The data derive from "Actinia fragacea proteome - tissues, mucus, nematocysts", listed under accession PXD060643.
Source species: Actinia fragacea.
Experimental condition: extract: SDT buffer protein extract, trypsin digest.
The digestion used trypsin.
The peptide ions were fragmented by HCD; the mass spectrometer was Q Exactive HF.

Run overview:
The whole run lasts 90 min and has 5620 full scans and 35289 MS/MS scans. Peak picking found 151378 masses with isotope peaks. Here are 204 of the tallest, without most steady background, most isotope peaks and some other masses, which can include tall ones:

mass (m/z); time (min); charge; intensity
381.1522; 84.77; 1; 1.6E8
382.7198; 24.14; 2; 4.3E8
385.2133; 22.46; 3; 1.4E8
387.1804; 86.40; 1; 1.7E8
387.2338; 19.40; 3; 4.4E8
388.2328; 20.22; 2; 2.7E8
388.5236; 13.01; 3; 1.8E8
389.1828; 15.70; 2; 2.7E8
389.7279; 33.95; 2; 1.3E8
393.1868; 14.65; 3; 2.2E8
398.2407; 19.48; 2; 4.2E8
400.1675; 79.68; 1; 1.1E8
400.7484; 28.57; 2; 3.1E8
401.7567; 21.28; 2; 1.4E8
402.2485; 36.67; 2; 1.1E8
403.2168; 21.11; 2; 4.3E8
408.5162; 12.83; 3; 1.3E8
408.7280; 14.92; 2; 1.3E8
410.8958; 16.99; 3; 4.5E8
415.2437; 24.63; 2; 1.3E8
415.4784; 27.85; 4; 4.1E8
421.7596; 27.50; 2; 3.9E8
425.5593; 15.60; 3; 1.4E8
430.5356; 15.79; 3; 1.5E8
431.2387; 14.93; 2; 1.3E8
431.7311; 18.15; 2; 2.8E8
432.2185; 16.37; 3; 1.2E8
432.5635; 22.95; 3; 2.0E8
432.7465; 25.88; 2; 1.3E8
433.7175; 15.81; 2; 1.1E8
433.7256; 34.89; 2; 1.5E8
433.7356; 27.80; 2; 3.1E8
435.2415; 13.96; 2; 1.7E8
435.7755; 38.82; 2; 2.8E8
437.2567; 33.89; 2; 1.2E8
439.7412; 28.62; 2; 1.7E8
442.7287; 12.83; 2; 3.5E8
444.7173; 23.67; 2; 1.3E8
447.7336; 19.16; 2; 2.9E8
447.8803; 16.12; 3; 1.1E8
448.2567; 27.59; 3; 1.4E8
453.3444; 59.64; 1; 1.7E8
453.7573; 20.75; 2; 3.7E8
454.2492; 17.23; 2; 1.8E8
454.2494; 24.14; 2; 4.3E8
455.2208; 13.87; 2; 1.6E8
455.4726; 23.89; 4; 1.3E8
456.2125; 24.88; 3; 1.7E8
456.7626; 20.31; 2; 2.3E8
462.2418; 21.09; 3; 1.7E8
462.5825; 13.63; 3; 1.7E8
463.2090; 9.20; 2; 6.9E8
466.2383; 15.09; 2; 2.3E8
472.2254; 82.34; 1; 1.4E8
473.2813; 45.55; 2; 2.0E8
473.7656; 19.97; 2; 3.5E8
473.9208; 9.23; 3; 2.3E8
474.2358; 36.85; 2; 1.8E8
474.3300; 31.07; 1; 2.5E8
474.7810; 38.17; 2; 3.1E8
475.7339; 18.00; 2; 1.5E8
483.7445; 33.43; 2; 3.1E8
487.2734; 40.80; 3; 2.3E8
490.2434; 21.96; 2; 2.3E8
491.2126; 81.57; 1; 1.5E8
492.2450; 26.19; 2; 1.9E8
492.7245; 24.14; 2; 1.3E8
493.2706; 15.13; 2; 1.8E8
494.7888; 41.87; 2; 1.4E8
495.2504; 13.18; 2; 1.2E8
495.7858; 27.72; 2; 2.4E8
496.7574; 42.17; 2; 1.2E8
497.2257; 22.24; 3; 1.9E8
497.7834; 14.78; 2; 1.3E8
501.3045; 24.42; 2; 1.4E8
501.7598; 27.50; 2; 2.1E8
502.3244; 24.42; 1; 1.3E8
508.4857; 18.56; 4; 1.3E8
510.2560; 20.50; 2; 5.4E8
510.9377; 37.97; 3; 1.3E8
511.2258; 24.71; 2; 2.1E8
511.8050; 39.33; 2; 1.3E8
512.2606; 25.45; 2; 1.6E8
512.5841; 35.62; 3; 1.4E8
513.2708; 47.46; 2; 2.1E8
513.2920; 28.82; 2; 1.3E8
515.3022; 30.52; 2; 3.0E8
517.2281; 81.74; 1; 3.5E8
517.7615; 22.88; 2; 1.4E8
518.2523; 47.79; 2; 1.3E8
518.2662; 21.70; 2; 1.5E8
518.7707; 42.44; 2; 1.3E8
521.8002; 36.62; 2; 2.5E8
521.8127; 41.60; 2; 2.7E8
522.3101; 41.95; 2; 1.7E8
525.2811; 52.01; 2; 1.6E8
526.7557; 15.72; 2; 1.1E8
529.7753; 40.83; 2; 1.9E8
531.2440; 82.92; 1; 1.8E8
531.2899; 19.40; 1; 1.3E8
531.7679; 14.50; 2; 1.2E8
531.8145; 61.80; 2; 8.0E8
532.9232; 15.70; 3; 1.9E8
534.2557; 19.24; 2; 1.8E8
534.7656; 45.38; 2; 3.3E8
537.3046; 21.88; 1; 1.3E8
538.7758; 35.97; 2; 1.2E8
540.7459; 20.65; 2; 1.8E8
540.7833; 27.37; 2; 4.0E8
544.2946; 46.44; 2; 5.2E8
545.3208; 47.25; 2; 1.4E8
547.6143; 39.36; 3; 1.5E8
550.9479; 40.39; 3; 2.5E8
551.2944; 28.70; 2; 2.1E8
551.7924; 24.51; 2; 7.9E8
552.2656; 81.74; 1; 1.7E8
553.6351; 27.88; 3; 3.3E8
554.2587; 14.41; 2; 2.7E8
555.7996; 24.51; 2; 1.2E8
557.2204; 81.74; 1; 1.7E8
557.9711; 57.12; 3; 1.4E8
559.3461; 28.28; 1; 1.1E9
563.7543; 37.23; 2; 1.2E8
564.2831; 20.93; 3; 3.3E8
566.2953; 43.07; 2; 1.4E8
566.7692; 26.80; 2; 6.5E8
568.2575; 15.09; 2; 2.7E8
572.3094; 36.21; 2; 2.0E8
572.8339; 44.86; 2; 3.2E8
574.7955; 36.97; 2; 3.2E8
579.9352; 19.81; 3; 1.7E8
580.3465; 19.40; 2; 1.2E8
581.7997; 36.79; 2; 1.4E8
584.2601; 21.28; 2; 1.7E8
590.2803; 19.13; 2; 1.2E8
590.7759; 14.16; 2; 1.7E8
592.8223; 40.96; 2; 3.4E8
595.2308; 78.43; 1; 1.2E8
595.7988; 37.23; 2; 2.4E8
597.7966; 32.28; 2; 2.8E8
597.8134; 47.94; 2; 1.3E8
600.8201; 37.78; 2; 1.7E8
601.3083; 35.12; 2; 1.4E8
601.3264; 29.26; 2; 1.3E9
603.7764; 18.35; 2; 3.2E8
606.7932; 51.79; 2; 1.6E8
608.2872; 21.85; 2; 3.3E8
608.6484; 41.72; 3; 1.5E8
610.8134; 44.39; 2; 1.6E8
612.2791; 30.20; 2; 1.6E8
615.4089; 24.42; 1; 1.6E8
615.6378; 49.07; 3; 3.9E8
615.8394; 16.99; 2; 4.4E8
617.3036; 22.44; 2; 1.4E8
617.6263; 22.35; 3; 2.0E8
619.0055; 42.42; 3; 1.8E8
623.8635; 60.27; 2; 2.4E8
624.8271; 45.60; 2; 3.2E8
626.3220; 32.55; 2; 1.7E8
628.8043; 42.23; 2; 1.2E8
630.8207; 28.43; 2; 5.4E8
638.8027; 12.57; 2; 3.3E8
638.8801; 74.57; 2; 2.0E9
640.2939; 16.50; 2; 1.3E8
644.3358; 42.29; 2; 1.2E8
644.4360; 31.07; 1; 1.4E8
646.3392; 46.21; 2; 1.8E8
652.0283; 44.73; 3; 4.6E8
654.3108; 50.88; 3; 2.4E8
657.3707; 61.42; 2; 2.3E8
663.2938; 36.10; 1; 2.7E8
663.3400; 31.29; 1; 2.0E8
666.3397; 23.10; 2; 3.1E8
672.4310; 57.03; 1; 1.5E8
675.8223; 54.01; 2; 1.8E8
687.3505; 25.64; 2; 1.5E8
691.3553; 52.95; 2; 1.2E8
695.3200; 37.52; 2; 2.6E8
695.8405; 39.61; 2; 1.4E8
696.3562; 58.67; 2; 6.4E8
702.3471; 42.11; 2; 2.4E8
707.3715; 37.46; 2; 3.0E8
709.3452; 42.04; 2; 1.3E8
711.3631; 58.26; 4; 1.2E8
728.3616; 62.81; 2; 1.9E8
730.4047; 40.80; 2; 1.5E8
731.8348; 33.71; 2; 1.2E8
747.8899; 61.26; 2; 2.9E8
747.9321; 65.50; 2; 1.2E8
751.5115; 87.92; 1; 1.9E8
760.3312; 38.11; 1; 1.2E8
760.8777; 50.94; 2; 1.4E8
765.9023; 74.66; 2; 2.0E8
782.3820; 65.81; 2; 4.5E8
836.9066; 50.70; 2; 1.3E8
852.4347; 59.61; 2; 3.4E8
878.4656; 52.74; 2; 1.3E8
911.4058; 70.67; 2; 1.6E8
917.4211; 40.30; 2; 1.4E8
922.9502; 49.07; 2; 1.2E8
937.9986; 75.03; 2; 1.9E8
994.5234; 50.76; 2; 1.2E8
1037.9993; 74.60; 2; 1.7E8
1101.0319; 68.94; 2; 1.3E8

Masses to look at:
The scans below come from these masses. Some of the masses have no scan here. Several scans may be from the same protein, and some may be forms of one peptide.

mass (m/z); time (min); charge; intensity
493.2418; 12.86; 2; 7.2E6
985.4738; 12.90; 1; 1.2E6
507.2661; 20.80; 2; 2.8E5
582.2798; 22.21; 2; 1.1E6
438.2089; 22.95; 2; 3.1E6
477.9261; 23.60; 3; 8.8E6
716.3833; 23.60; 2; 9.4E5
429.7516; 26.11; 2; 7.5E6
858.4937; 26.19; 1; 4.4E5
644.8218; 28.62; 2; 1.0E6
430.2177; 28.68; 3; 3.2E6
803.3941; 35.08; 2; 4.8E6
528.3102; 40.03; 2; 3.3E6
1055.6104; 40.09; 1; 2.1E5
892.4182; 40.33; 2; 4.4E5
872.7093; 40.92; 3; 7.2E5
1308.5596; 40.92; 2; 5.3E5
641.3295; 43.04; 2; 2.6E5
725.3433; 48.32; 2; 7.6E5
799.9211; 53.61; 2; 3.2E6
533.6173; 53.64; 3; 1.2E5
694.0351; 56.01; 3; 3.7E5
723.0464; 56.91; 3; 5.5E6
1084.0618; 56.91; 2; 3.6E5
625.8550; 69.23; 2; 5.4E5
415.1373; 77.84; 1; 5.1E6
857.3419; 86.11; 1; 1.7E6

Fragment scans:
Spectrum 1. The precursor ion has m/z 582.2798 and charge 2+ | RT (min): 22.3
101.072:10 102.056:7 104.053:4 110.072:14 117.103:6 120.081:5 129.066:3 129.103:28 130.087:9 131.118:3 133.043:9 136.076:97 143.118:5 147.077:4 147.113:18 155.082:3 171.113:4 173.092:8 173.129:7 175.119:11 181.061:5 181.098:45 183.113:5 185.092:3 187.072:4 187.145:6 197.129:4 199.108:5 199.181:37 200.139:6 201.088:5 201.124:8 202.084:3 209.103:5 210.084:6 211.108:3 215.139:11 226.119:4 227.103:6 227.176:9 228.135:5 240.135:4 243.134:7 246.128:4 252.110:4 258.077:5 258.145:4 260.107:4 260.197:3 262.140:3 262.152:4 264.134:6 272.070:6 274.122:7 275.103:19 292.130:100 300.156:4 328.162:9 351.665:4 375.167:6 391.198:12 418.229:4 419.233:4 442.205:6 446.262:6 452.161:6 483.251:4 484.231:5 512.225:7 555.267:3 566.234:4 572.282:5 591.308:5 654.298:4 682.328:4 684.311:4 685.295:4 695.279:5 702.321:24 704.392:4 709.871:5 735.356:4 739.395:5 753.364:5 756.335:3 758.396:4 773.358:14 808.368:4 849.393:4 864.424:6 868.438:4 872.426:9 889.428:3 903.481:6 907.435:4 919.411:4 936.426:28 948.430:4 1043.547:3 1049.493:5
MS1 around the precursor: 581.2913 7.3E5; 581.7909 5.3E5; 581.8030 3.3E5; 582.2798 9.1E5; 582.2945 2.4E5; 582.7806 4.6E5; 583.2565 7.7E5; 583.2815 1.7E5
Peptide matches: {"YQVAPYNHAT": "firm"}
Peak annotations: 101.072 = imm. Q, 102.056 = y1-18, 110.072 = imm. H, 136.076 = imm. Y, 173.092 = y2-18, 264.134 = a2, 274.122 = b2-18, 275.103 = b2-17, 292.130 = b2, 328.162 = y3, 351.665 = y6^2, 375.167 = internal PYN, 391.198 = b3, 442.205 = y4, 512.225 = internal PYNH, 684.311 = y6-18, 685.295 = y6-17, 702.321 = y6, 756.335 = y7-17, 773.358 = y7, 872.426 = y8

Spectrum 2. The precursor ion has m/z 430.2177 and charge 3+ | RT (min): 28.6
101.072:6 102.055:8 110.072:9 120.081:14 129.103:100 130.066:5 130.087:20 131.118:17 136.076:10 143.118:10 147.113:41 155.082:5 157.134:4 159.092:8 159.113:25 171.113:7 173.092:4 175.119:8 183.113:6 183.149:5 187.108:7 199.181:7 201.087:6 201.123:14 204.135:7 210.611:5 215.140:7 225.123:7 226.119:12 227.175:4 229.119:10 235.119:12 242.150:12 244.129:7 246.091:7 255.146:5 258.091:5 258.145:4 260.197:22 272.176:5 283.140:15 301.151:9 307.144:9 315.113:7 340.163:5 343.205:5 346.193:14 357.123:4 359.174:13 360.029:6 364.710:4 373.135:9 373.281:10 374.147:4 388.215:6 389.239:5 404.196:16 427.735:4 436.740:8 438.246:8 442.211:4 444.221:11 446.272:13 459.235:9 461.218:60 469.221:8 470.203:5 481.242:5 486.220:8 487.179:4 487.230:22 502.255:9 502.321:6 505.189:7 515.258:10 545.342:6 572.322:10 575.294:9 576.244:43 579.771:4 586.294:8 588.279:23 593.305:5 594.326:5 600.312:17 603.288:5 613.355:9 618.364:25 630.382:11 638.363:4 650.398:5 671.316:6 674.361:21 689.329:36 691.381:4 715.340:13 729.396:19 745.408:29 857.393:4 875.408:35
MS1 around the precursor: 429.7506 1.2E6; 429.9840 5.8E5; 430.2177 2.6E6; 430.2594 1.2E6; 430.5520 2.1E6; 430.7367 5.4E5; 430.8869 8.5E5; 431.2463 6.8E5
Peptide matches: {"IGDKWIDGPC[Carbamidomethyl]K": "firm"}
Peak annotations: 129.103 = y1-18, 130.087 = y1-17, 143.118 = a2, 147.113 = y1, 159.092 = imm. W, 171.113 = b2, 258.145 = a3, 301.151 = internal GDK, 307.144 = y2, 315.113 = internal GPC[Carbamidomethyl], 404.196 = y3, 461.218 = y4, 487.230 = internal GDKW, 502.255 = y8^2, 572.322 = a5, 576.244 = y5, 579.771 = y10-17^2, 588.279 = y10^2, 600.312 = b5, 671.316 = y6-18, 689.329 = y6, 857.393 = y7-18, 875.408 = y7

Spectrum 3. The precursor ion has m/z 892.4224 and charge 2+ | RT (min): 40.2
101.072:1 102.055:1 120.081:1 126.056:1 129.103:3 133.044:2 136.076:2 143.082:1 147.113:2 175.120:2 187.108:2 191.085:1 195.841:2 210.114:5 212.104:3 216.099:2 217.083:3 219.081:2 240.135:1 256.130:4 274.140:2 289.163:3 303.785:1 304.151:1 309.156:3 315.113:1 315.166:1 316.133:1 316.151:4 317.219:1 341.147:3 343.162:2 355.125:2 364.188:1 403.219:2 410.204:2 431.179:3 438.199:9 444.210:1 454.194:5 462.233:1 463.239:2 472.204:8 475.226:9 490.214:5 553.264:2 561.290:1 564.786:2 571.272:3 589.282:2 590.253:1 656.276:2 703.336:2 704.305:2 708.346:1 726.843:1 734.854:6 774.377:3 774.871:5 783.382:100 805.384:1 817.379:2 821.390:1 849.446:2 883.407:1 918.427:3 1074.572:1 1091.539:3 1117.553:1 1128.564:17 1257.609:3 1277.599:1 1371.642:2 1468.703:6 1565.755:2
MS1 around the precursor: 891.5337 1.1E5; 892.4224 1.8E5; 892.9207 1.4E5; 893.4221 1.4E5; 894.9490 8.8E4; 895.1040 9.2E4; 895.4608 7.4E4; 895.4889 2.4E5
Peptide matches: {"SMPPNEPLTNIDGENR": "firm"}
Peak annotations: 102.055 = imm. E, 175.120 = y1, 191.085 = a2, 212.104 = internal PN, 216.099 = internal TN, 219.081 = b2, 289.163 = y2, 309.156 = internal PPN, 316.133 = b3, 341.147 = internal PNE, 343.162 = internal NID, 438.199 = internal PPNE, 444.210 = internal TNID, 475.226 = y4, 564.786 = y10^2, 590.253 = y5, 656.276 = b6, 703.336 = y6, 734.854 = y13^2, 774.377 = y14-18^2, 774.871 = y14-17^2, 783.382 = y14^2, 817.379 = y7, 883.407 = precursor-18^2, 918.427 = y8, 1128.564 = y10, 1257.609 = y11, 1371.642 = y12, 1468.703 = y13, 1565.755 = y14

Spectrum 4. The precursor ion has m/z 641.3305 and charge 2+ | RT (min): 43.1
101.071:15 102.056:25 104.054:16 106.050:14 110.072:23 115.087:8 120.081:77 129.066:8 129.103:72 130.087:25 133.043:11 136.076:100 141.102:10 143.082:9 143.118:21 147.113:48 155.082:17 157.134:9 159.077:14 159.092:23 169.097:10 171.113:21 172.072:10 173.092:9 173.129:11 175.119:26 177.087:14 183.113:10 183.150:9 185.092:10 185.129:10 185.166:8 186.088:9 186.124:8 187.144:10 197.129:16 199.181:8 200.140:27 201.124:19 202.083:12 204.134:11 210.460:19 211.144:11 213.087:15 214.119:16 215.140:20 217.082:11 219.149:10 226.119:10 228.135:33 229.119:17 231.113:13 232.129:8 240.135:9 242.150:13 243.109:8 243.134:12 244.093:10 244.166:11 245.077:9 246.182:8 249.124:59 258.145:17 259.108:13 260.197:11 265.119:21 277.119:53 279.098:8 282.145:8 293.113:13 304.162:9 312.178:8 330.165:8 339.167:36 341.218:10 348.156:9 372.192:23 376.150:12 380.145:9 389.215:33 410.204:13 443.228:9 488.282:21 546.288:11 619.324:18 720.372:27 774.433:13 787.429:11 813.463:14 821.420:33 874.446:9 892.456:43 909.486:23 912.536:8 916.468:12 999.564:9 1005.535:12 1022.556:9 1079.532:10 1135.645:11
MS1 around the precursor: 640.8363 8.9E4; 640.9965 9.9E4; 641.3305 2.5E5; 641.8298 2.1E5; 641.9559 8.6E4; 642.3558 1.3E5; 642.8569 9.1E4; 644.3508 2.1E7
Peptide matches: {"EFLATTMVGQGK": "firm"}
Peak annotations: 101.071 = imm. Q, 102.056 = a1, 104.054 = imm. M, 120.081 = imm. F, 129.103 = y1-18, 130.087 = y1-17, 147.113 = y1, 186.124 = y2-18, 204.134 = y2, 243.109 = internal GQG, 249.124 = a2, 259.108 = b2-18, 277.119 = b2, 372.192 = b3-18, 389.215 = y4, 443.228 = b4-18, 488.282 = y5, 619.324 = y6, 720.372 = y7, 821.420 = y8, 874.446 = y9-18, 892.456 = y9, 1005.535 = y10

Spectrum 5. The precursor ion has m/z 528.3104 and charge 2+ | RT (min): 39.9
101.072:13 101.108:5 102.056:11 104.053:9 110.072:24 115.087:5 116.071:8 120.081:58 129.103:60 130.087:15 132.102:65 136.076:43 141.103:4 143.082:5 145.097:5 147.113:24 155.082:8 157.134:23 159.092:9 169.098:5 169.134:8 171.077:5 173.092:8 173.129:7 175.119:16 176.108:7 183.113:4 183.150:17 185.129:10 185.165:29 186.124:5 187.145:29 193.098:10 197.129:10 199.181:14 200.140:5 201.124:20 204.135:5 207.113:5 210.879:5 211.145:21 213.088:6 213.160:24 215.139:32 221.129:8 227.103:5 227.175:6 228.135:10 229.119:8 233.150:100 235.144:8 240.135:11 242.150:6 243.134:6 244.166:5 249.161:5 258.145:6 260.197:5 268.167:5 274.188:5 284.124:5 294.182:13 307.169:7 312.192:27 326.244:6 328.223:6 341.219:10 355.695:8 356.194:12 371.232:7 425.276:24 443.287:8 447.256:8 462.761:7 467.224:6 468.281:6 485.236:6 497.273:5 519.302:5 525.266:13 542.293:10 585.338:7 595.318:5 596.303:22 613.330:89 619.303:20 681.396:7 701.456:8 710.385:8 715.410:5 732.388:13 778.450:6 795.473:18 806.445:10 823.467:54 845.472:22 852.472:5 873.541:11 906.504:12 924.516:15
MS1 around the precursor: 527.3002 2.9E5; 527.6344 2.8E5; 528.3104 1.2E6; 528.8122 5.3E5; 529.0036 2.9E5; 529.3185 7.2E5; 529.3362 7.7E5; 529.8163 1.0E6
Peptide matches: {"KELGNAPLTI": "firm"}
Peak annotations: 101.108 = a1, 102.056 = imm. E, 132.102 = y1, 215.139 = y2-18, 233.150 = y2, 240.135 = b2-18, 258.145 = b2, 294.182 = internal PLT-18, 307.169 = b6^2, 312.192 = internal PLT, 328.223 = y3-18, 355.695 = b7^2, 356.194 = internal LGNA, 371.232 = b3, 425.276 = y4-18, 443.287 = y4, 462.761 = b9^2, 519.302 = precursor-18^2, 525.266 = b5-17, 542.293 = b5, 585.338 = a6, 595.318 = b6-18, 596.303 = b6-17, 613.330 = b6, 710.385 = b7, 795.473 = a8, 806.445 = b8-17, 823.467 = b8, 906.504 = b9-18, 924.516 = b9

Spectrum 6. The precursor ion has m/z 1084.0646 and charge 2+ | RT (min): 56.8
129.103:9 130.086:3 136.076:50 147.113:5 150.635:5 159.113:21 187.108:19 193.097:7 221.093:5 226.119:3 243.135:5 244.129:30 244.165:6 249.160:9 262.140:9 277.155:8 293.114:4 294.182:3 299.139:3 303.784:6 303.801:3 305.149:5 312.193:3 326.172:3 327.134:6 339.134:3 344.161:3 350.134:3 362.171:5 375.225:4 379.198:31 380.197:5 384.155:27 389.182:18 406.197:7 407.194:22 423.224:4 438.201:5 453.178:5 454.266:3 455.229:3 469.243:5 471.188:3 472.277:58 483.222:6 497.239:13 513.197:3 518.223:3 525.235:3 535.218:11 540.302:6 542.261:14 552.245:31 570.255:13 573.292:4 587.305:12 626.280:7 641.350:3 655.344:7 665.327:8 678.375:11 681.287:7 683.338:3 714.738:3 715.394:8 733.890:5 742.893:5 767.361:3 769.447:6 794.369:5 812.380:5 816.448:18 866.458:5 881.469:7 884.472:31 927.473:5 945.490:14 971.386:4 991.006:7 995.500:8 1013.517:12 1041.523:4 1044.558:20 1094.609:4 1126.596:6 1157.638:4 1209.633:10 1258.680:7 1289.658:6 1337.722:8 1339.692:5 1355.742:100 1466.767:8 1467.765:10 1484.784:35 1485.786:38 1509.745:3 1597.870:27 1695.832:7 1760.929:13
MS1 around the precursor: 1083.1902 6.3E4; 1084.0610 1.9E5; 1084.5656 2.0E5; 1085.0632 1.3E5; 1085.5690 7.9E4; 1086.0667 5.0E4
Peptide matches: {"SVGYYIEPTIVETKDPLDK": "firm"}
Peak annotations: 129.103 = y1-18, 130.086 = y1-17, 136.076 = imm. Y, 147.113 = y1, 159.113 = a2, 187.108 = b2, 193.097 = internal GY-28, 221.093 = internal GY, 226.119 = b3-18, 243.135 = internal IE, 244.129 = b3, 249.160 = internal YI-28, 262.140 = y2, 277.155 = internal YI, 294.182 = internal PTI-18, 299.139 = internal YY-28, 312.193 = internal PTI, 326.172 = internal DPL, 327.134 = internal YY, 375.225 = y3, 379.198 = a4, 384.155 = internal GYY, 389.182 = b4-18, 406.197 = internal YIE, 407.194 = b4, 454.266 = y4-18, 472.277 = y4, 483.222 = internal VGYY, 497.239 = internal GYYI, 540.302 = internal PTIVE, 542.261 = a5, 552.245 = b5-18, 570.255 = b5, 587.305 = y5, 641.350 = internal PTIVET, 655.344 = a6, 665.327 = b6-18, 678.375 = y12^2, 683.338 = b6, 715.394 = y6, 733.890 = y13-18^2, 742.893 = y13^2, 794.369 = b7-18, 812.380 = b7, 816.448 = y7, 927.473 = y8-18, 945.490 = y8, 991.006 = y17^2, 1044.558 = y9, 1157.638 = y10, 1258.680 = y11, 1337.722 = y12-18, 1355.742 = y12, 1466.767 = y13-18, 1467.765 = y13-17, 1484.784 = y13, 1485.786 = y13 13C, 1597.870 = y14, 1760.929 = y15

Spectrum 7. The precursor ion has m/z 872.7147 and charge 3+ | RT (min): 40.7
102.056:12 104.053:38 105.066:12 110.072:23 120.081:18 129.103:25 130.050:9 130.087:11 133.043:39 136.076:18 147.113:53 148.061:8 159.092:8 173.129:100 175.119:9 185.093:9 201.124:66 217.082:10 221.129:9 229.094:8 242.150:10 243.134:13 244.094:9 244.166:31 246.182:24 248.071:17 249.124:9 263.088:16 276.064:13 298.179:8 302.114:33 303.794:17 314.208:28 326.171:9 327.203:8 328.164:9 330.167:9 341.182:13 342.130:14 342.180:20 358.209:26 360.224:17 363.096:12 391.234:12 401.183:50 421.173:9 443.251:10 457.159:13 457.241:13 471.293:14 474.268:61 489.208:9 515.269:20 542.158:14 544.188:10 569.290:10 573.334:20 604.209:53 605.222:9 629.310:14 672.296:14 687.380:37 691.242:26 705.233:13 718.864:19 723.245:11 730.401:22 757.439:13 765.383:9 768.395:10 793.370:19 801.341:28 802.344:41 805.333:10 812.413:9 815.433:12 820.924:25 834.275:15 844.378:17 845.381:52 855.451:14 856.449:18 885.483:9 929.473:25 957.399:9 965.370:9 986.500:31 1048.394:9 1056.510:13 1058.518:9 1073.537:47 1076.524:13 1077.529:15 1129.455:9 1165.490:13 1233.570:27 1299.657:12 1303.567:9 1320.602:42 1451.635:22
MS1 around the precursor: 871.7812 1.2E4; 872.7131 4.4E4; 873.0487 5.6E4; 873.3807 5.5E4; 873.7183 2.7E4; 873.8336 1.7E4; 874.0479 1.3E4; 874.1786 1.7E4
Peptide matches: {"SIIESC[Carbamidomethyl]DC[Carbamidomethyl]TVMSC[Carbamidomethyl]SGNQNVNNVK": "firm"}
Peak annotations: 102.056 = imm. E, 104.053 = imm. M, 129.103 = y1-18, 130.087 = y1-17, 133.043 = imm. C(cam), 147.113 = y1, 173.129 = a2, 201.124 = b2, 246.182 = y2, 314.208 = b3, 328.164 = internal NVN, 330.167 = internal IES, 342.180 = internal QNV, 360.224 = y3, 363.096 = internal SC[Carbamidomethyl]D, 443.251 = b4, 457.241 = y4-17, 474.268 = y4, 573.334 = y5, 672.296 = b6-18, 687.380 = y6, 805.333 = b7, 815.433 = y7, 929.473 = y8, 965.370 = b8, 986.500 = y9, 1056.510 = y10-17, 1073.537 = y10, 1165.490 = b10, 1233.570 = y11, 1303.567 = y12-17, 1320.602 = y12, 1451.635 = y13

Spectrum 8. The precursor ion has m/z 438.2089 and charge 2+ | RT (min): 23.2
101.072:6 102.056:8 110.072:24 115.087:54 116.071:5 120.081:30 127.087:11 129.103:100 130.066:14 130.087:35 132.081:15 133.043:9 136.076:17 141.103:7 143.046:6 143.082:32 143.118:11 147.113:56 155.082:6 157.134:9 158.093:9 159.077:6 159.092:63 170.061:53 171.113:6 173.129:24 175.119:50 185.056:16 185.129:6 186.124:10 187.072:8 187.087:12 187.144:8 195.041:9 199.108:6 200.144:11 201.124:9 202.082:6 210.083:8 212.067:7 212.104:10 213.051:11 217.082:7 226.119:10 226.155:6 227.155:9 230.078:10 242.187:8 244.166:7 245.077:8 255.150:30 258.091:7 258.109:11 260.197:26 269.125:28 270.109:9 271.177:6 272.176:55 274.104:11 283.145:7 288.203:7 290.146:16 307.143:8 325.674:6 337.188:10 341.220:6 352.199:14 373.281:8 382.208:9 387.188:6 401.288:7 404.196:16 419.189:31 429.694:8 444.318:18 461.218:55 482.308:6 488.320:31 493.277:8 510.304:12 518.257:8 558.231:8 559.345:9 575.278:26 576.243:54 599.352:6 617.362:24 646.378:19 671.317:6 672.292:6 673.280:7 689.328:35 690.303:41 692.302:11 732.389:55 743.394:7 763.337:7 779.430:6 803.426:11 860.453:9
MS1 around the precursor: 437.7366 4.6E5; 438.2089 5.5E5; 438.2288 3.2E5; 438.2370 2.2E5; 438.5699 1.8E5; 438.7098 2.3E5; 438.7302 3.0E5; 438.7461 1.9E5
Against scan 2, the neutral mass is about 413.23 Da lighter. Shared peaks include scan 2's y1, y2, y3, y4, y5 and y6.
Peptide matches: {"WIDGPC[Carbamidomethyl]K": "firm"}
Peak annotations: 129.103 = y1-18, 130.087 = y1-17, 133.043 = imm. C(cam), 147.113 = y1, 159.092 = imm. W, 270.109 = internal DGP, 272.176 = a2, 307.143 = y2, 404.196 = y3, 429.694 = precursor-17^2, 461.218 = y4, 558.231 = y5-18, 576.243 = y5, 671.317 = y6-18, 689.328 = y6

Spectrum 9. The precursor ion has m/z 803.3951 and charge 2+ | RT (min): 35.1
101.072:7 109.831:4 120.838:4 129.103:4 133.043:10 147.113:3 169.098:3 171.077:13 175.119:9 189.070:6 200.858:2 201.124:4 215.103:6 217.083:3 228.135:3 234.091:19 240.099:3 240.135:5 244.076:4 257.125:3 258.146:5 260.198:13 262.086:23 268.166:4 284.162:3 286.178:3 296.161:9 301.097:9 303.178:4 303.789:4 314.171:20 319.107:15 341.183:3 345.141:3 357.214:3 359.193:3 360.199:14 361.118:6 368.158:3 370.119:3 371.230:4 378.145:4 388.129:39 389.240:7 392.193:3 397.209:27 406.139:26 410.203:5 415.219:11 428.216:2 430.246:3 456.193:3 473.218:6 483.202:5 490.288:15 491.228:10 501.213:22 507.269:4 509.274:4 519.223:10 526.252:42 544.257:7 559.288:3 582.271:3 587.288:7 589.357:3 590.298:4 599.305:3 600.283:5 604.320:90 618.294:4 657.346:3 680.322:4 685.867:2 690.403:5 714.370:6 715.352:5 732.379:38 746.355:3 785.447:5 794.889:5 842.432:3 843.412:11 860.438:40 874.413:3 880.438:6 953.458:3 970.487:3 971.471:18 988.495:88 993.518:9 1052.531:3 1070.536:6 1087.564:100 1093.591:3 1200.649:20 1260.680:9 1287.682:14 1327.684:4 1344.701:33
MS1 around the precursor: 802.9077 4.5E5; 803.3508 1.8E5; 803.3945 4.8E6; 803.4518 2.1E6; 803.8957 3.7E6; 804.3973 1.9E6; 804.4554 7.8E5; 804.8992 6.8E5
Peptide matches: {"C[Carbamidomethyl]TGSIVQQQPFGGAR": "firm"}
Peak annotations: 101.072 = imm. Q, 133.043 = a1, 175.119 = y1, 201.124 = internal SI, 228.135 = internal VQ, 234.091 = a2, 240.135 = internal GSI-18, 244.076 = b2-18, 257.125 = internal QQ, 258.146 = internal GSI, 262.086 = b2, 301.097 = b3-18, 303.178 = y3, 319.107 = b3, 357.214 = internal GSIV, 359.193 = internal TGSI, 360.199 = y4, 378.145 = a4, 388.129 = b4-18, 406.139 = b4, 491.228 = a5, 501.213 = b5-18, 507.269 = y5, 519.223 = b5, 587.288 = y6-17, 590.298 = a6, 600.283 = b6-18, 604.320 = y6, 618.294 = b6, 714.370 = y14-18^2, 715.352 = y7-17, 732.379 = y7, 746.355 = b7, 843.412 = y8-17, 860.438 = y8, 874.413 = b8, 971.471 = y9-17, 988.495 = y9, 1070.536 = y10-17, 1087.564 = y10, 1200.649 = y11, 1287.682 = y12, 1327.684 = y13-17, 1344.701 = y13

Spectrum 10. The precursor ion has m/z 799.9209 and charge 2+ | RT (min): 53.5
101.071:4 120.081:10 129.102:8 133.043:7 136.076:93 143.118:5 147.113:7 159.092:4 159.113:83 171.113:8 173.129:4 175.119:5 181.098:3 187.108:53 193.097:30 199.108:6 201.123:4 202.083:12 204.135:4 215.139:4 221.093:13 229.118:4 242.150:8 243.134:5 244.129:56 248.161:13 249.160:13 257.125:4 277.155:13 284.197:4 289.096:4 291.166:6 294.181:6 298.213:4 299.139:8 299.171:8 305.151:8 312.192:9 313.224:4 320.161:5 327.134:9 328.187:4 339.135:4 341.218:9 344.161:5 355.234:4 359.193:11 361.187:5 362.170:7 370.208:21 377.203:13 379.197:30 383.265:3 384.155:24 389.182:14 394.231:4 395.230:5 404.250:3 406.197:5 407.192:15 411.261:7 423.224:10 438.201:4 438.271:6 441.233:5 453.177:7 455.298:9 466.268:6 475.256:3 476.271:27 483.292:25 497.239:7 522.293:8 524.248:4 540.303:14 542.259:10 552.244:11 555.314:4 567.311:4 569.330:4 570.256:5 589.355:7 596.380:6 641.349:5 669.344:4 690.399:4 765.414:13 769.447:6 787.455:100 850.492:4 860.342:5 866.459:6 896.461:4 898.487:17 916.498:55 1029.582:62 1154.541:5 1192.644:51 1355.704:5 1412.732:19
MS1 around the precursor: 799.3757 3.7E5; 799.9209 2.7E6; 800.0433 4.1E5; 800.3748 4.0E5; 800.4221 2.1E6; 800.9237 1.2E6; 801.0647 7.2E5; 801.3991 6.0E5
Against scan 6, the neutral mass is about 568.29 Da lighter. Recurring here: scan 6's b2, b3, b4, b5 and y1. Shifted by that mass: that scan's y7 to 248.161 (y2 here), y8 to 377.203 (y3 here), y9 to 476.271 (y4 here), y10 to 589.355 (y5 here), y11 to 690.399 (y6 here).
Peptide matches: {"SVGYYIEPTIVETK": "firm"}
Peak annotations: 129.102 = y1-18, 136.076 = imm. Y, 147.113 = y1, 159.113 = a2, 171.113 = internal PT-28, 181.098 = internal PT-18, 187.108 = b2, 193.097 = internal GY-28, 199.108 = internal PT, 201.123 = internal VE-28, 215.139 = internal TI, 221.093 = internal GY, 229.118 = internal VE, 243.134 = internal IE, 244.129 = b3, 248.161 = y2, 249.160 = internal YI-28, 277.155 = internal YI, 294.181 = internal PTI-18, 299.139 = internal YY-28, 312.192 = internal PTI, 320.161 = internal VGY, 327.134 = internal YY, 359.193 = y3-18, 377.203 = y3, 379.197 = a4, 384.155 = internal GYY, 389.182 = b4-18, 394.231 = y7^2, 406.197 = internal YIE, 407.192 = b4, 411.261 = internal PTIV, 441.233 = internal IEPT, 476.271 = y4, 497.239 = internal GYYI, 540.303 = internal PTIVE, 542.259 = a5, 552.244 = b5-18, 570.256 = b5, 589.355 = y5, 641.349 = internal PTIVET, 690.399 = y6, 769.447 = y7-18, 787.455 = y7, 898.487 = y8-18, 916.498 = y8, 1029.582 = y9, 1192.644 = y10, 1355.704 = y11, 1412.732 = y12

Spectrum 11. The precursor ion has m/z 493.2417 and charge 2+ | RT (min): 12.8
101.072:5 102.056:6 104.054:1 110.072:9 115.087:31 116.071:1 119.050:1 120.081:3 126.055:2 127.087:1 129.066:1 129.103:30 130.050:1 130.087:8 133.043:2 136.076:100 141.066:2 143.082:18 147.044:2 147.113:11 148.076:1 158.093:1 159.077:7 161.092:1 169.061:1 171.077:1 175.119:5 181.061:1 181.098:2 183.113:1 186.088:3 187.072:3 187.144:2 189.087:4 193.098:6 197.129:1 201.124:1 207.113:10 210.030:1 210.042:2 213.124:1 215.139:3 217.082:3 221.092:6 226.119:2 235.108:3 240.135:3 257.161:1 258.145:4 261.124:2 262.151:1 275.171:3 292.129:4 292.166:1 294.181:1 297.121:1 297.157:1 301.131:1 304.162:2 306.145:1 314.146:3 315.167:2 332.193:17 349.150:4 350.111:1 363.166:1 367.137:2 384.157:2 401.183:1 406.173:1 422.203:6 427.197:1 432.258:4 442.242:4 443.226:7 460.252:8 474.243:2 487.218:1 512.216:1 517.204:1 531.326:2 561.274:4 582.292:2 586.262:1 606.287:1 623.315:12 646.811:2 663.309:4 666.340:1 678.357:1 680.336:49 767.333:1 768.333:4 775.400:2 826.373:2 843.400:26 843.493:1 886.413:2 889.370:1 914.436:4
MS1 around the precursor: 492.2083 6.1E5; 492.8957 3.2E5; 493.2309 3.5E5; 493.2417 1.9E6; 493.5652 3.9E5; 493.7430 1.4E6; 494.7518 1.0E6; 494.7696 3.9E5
Peptide matches: {"AAYGYQGQK": "firm"}
Peak annotations: 101.072 = imm. Q, 115.087 = a2, 129.103 = y1-18, 130.087 = y1-17, 136.076 = imm. Y, 143.082 = b2, 147.113 = y1, 158.093 = internal QG-28, 186.088 = internal QG, 193.098 = internal YG-28, 207.113 = internal AY-28, 221.092 = internal YG, 235.108 = internal AY, 257.161 = y2-18, 258.145 = y2-17, 275.171 = y2, 292.129 = internal YQ, 306.145 = b3, 314.146 = internal QGQ, 315.167 = y3-17, 332.193 = y3, 349.150 = internal GYQ, 363.166 = b4, 384.157 = internal YGY, 406.173 = internal GYQG, 422.203 = y7^2, 442.242 = y4-18, 443.226 = y4-17, 460.252 = y4, 512.216 = internal YGYQ, 606.287 = y5-17, 623.315 = y5, 663.309 = y6-17, 680.336 = y6, 826.373 = y7-17, 843.400 = y7, 914.436 = y8

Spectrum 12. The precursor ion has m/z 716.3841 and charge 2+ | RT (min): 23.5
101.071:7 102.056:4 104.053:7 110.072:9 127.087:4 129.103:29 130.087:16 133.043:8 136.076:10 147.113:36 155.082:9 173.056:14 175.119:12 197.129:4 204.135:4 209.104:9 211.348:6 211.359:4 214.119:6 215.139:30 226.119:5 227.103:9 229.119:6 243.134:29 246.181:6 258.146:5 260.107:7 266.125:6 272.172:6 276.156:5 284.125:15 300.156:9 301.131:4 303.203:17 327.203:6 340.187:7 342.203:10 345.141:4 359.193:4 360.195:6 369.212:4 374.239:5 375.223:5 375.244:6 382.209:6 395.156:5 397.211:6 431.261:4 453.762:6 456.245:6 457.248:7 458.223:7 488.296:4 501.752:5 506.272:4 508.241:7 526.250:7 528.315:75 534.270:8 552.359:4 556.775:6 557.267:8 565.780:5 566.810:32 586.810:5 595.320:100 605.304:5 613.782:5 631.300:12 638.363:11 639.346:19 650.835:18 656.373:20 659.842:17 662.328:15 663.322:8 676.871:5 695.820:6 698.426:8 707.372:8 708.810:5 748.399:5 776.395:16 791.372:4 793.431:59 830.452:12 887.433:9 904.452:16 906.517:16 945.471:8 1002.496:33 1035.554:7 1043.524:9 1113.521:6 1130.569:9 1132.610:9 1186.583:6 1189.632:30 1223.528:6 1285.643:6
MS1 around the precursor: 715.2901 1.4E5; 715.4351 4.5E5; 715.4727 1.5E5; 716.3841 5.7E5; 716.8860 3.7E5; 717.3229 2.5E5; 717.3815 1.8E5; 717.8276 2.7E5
Peptide matches: {"LEGPELHQPQGVK": "firm"}
Peak annotations: 101.071 = imm. Q, 102.056 = imm. E, 110.072 = imm. H, 127.087 = internal GP-28, 129.103 = y1-18, 130.087 = y1-17, 147.113 = y1, 155.082 = internal GP, 215.139 = a2, 226.119 = internal QP, 227.103 = internal PE, 243.134 = b2, 246.181 = y2, 266.125 = internal HQ, 284.125 = internal EGP, 300.156 = b3, 303.203 = y3, 340.187 = internal PEL, 369.212 = a4, 382.209 = internal PQGV, 397.211 = b4, 431.261 = y4, 453.762 = y8^2, 508.241 = b5-18, 526.250 = b5, 528.315 = y5, 556.775 = b10-17^2, 566.810 = y10^2, 586.810 = y11-17^2, 595.320 = y11^2, 605.304 = internal PELHQ, 650.835 = y12-18^2, 656.373 = y6, 659.842 = y12^2, 707.372 = precursor-18^2, 748.399 = a7, 776.395 = b7, 793.431 = y7, 887.433 = b8-17, 904.452 = b8, 906.517 = y8, 1035.554 = y9, 1132.610 = y10, 1186.583 = b11, 1189.632 = y11, 1285.643 = b12

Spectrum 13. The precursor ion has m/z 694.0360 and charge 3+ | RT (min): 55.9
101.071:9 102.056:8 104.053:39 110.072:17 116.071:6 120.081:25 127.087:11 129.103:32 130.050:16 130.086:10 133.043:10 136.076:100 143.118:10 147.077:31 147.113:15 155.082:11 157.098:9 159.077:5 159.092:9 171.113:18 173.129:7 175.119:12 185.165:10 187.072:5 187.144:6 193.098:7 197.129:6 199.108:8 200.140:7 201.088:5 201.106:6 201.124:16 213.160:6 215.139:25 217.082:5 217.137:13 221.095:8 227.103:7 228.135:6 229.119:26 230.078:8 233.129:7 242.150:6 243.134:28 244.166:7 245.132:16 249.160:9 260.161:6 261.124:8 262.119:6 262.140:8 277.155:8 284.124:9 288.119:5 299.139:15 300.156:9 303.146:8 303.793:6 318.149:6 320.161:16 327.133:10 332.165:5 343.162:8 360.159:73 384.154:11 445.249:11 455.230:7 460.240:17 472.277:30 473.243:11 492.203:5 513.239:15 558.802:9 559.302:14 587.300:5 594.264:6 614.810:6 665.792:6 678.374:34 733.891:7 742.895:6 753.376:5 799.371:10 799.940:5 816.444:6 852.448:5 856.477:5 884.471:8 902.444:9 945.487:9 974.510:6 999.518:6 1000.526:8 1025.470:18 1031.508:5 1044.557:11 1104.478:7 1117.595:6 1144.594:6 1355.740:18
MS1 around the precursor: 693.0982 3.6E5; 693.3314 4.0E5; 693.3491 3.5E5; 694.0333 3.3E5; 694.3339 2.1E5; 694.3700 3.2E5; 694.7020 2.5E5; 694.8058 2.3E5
Compared with scan 6, this peptide measures about 87.03 Da lighter. The peaks in common include that scan's y4, y5, y7, y8, y9, y12, y12^2 and y13^2. Moved by the same mass: that scan's b3 to 157.098 (b2 here), b4 to 320.161 (b3 here).
Peptide matches: {"VGYYIEPTIVETKDPLDK": "firm"}
Peak annotations: 102.056 = imm. E, 129.103 = a2, 130.086 = y1-17, 136.076 = imm. Y, 147.113 = y1, 157.098 = b2, 262.140 = y2, 320.161 = b3, 384.154 = internal GYY, 472.277 = y4, 473.243 = y8^2, 587.300 = y5, 678.374 = y12^2, 733.891 = y13-18^2, 742.895 = y13^2, 816.444 = y7, 945.487 = y8, 1044.557 = y9, 1117.595 = b10-18, 1355.740 = y12

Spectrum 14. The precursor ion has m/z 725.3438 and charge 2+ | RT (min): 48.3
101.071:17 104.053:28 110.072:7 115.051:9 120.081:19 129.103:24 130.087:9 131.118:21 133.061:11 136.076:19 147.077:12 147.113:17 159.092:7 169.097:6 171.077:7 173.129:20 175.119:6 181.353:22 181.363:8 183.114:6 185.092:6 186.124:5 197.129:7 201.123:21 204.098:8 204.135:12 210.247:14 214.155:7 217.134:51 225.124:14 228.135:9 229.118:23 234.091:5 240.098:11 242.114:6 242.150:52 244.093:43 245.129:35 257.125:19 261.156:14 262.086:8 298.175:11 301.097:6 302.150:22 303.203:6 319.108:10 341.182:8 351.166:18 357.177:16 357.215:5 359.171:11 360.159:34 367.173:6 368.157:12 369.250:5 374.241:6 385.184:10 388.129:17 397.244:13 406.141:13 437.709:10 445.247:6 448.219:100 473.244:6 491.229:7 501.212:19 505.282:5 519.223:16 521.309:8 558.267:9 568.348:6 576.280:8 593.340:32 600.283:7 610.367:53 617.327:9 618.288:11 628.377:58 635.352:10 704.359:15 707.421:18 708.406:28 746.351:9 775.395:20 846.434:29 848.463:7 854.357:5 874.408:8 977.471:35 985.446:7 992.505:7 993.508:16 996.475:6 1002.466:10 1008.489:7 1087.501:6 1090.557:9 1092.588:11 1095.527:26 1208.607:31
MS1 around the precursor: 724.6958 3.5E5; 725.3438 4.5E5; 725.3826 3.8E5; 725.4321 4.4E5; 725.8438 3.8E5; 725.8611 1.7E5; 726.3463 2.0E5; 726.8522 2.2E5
Against scan 9, this peptide measures about 156.10 Da lighter. The peaks in common include scan 9's b2, b3, b4, b5, b6, b7 and b8. Moved by the same mass: that scan's y3 to 147.077 (y2 here), y4 to 204.098 (y3 here), y5 to 351.166 (y4 here), y6 to 448.219 (y5 here), y7 to 576.280 (y6 here).
Peptide matches: {"C[Carbamidomethyl]TGSIVQQQPFGGA": "firm"}
Peak annotations: 101.071 = imm. Q, 120.081 = imm. F, 147.077 = y2, 204.098 = y3, 234.091 = a2, 262.086 = b2, 301.097 = b3-18, 319.108 = b3, 351.166 = y4, 388.129 = b4-18, 406.141 = b4, 448.219 = y5, 491.229 = a5, 501.212 = b5-18, 519.223 = b5, 576.280 = y6, 600.283 = b6-18, 618.288 = b6, 746.351 = b7, 874.408 = b8, 985.446 = b9-17, 1002.466 = b9

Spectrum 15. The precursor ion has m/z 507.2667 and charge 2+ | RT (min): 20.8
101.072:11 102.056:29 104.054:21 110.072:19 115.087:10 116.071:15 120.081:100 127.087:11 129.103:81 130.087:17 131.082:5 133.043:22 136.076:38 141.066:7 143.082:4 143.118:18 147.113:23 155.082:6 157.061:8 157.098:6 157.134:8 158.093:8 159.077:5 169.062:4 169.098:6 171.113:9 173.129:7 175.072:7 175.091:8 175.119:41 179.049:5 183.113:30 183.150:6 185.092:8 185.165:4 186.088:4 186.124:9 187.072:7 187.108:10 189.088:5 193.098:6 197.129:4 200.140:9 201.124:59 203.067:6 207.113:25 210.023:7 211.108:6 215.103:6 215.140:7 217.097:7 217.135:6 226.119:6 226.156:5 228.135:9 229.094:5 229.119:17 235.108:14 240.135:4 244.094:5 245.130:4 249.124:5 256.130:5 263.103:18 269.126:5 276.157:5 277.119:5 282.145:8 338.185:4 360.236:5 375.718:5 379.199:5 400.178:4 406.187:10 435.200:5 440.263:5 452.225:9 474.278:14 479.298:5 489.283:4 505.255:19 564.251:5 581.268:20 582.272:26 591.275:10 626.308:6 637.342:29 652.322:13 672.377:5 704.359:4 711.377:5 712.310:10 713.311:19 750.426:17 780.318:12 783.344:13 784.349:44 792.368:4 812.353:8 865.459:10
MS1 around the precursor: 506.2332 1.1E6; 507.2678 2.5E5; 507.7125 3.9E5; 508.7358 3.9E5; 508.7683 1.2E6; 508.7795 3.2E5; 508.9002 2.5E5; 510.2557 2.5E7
Peptide matches: {"FDIYNGKR via the M+1 peak": "good"}
Peak annotations: 120.081 = imm. F, 136.076 = imm. Y, 158.093 = y1-17, 175.119 = y1, 235.108 = a2, 263.103 = b2, 360.236 = y3, 375.718 = y6^2, 474.278 = y4, 637.342 = y5, 750.426 = y6, 865.459 = y7

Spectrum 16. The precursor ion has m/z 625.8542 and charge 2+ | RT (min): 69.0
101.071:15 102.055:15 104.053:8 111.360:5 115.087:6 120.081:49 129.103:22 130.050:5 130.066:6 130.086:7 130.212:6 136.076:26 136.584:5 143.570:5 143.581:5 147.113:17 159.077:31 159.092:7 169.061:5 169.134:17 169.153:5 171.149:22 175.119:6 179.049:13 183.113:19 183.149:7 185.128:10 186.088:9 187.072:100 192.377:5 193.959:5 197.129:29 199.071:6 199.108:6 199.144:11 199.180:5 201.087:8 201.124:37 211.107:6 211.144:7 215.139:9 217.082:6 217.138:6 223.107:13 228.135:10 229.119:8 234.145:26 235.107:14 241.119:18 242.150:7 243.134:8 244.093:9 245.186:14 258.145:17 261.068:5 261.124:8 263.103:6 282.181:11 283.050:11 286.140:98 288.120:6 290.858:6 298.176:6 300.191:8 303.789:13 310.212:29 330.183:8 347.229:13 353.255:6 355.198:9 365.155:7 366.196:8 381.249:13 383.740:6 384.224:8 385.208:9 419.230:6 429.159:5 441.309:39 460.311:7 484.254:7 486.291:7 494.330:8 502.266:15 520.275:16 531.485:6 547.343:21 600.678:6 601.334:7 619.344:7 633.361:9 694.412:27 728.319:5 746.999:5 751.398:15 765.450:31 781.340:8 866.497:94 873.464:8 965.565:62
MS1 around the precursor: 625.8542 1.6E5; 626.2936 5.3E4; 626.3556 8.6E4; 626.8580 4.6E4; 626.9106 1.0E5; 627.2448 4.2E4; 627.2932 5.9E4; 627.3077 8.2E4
Peptide matches: {"DAVVTAFSLISK": "firm"}
Peak annotations: 120.081 = imm. F, 129.103 = y1-18, 130.086 = y1-17, 147.113 = y1, 159.077 = a2, 169.061 = b2-18, 171.149 = internal VV-28, 183.113 = internal VT-18, 187.072 = b2, 199.144 = internal VV, 201.124 = internal VT, 234.145 = y2, 235.107 = internal FS, 258.145 = a3, 282.181 = internal VVT-18, 286.140 = b3, 300.191 = internal VVT, 347.229 = y3, 385.208 = b4, 419.230 = internal VTAF, 460.311 = y4, 547.343 = y5, 694.412 = y6, 765.450 = y7, 866.497 = y8, 965.565 = y9

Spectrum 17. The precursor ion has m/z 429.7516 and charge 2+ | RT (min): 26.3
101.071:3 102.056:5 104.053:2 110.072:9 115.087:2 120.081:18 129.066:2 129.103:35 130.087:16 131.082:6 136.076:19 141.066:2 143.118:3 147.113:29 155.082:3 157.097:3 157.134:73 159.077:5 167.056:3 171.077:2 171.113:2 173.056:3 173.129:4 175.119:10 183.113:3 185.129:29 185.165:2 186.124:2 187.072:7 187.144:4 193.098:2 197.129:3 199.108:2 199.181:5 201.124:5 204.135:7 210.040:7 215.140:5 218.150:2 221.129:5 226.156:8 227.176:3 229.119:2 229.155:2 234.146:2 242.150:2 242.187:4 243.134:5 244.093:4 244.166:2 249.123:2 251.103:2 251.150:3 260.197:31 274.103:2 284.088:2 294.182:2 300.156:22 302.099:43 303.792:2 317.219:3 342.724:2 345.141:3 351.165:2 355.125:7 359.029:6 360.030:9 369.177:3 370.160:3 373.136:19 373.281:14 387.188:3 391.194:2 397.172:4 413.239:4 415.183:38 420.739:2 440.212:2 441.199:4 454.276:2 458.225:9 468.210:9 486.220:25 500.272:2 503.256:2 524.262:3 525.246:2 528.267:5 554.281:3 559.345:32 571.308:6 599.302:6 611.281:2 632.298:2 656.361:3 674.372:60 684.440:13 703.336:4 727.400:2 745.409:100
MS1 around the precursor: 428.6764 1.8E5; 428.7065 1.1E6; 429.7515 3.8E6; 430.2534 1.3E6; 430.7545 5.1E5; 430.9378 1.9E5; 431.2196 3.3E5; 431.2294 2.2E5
Peptide matches: {"IADGELIK": "firm"}
Peak annotations: 102.056 = imm. E, 129.103 = y1-18, 130.087 = y1-17, 147.113 = y1, 157.134 = a2, 159.077 = internal AD-28, 173.056 = internal DG, 185.129 = b2, 187.072 = internal AD, 199.181 = internal LI-28, 215.140 = internal EL-28, 227.176 = internal LI, 242.187 = y2-18, 243.134 = internal EL, 244.093 = internal ADG, 260.197 = y2, 284.088 = internal DGE-18, 300.156 = b3, 302.099 = internal DGE, 373.136 = internal ADGE, 373.281 = y3, 413.239 = internal GELI, 415.183 = internal DGEL, 458.225 = a5, 468.210 = b5-18, 486.220 = b5, 559.345 = y5, 571.308 = a6, 599.302 = b6, 656.361 = y6-18, 674.372 = y6, 727.400 = y7-18, 745.409 = y7

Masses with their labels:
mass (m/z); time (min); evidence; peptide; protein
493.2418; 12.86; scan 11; AAYGYQGQK; Multifunctional fusion protein (A0A6P8HW32)
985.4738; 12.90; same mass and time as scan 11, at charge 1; AAYGYQGQK; Multifunctional fusion protein (A0A6P8HW32)
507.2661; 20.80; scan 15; FDIYNGKR via the M+1 peak; Multifunctional fusion protein (A0A6P8HW32)
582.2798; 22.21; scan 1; YQVAPYNHAT; Multifunctional fusion protein (A0A6P8HW32)
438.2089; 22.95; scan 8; WIDGPC[Carbamidomethyl]K; GPI-anchored protein pfl2 (A0A6P8H562)
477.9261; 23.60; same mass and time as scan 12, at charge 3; LEGPELHQPQGVK; Multifunctional fusion protein (A0A6P8HW32)
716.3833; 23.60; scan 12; LEGPELHQPQGVK; Multifunctional fusion protein (A0A6P8HW32)
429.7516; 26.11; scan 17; IADGELIK; Multifunctional fusion protein (A0A6P8HW32)
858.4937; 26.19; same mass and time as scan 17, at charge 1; IADGELIK; Multifunctional fusion protein (A0A6P8HW32)
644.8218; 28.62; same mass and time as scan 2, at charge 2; IGDKWIDGPC[Carbamidomethyl]K; GPI-anchored protein pfl2 (A0A6P8H562)
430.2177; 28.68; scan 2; IGDKWIDGPC[Carbamidomethyl]K; GPI-anchored protein pfl2 (A0A6P8H562)
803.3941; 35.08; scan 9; C[Carbamidomethyl]TGSIVQQQPFGGAR; Multifunctional fusion protein (A0A6P8HW32)
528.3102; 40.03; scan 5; KELGNAPLTI; GPI-anchored protein pfl2 (A0A6P8H562)
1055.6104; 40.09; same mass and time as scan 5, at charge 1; KELGNAPLTI; GPI-anchored protein pfl2 (A0A6P8H562)
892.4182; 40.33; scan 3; SMPPNEPLTNIDGENR; Multifunctional fusion protein (A0A6P8HW32)
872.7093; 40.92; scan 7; SIIESC[Carbamidomethyl]DC[Carbamidomethyl]TVMSC[Carbamidomethyl]SGNQNVNNVK; GPI-anchored protein pfl2 (A0A6P8H562)
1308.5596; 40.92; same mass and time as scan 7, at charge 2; SIIESC[Carbamidomethyl]DC[Carbamidomethyl]TVMSC[Carbamidomethyl]SGNQNVNNVK; GPI-anchored protein pfl2 (A0A6P8H562)
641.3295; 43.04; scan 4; EFLATTMVGQGK; Multifunctional fusion protein (A0A6P8HW32)
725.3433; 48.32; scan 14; C[Carbamidomethyl]TGSIVQQQPFGGA; Multifunctional fusion protein (A0A6P8HW32)
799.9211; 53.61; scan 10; SVGYYIEPTIVETK; Multifunctional fusion protein (A0A6P8HW32)
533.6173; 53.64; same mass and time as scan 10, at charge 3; SVGYYIEPTIVETK; Multifunctional fusion protein (A0A6P8HW32)
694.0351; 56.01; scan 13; VGYYIEPTIVETKDPLDK; Multifunctional fusion protein (A0A6P8HW32)
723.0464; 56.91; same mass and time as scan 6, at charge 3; SVGYYIEPTIVETKDPLDK; Multifunctional fusion protein (A0A6P8HW32)
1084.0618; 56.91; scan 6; SVGYYIEPTIVETKDPLDK; Multifunctional fusion protein (A0A6P8HW32)
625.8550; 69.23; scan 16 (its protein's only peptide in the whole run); DAVVTAFSLISK; Poly(RC)-binding protein 3-like (A0A6P8HW35) (rests on one peptide)
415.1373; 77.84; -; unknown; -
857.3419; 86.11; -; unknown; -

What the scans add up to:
- Scans 1, 3, 4, 6, 9, 10, 11, 12, 13, 14, 15 and 17: 12 peptides of Multifunctional fusion protein (LOC116293545, A0A6P8HW32, Actinia tenebrosa). These scans cover residues 22-37, 70-79, 86-93, 132-143, 162-169, 171-183, 330-338, 415-433 and 501-515 of its 554 residues.
- Scans 2, 5, 7 and 8: 4 peptides of GPI-anchored protein pfl2 (LOC116288024, A0A6P8H562, Actinia tenebrosa). These scans cover residues 166-176, 238-247 and 311-333 of its 349 residues.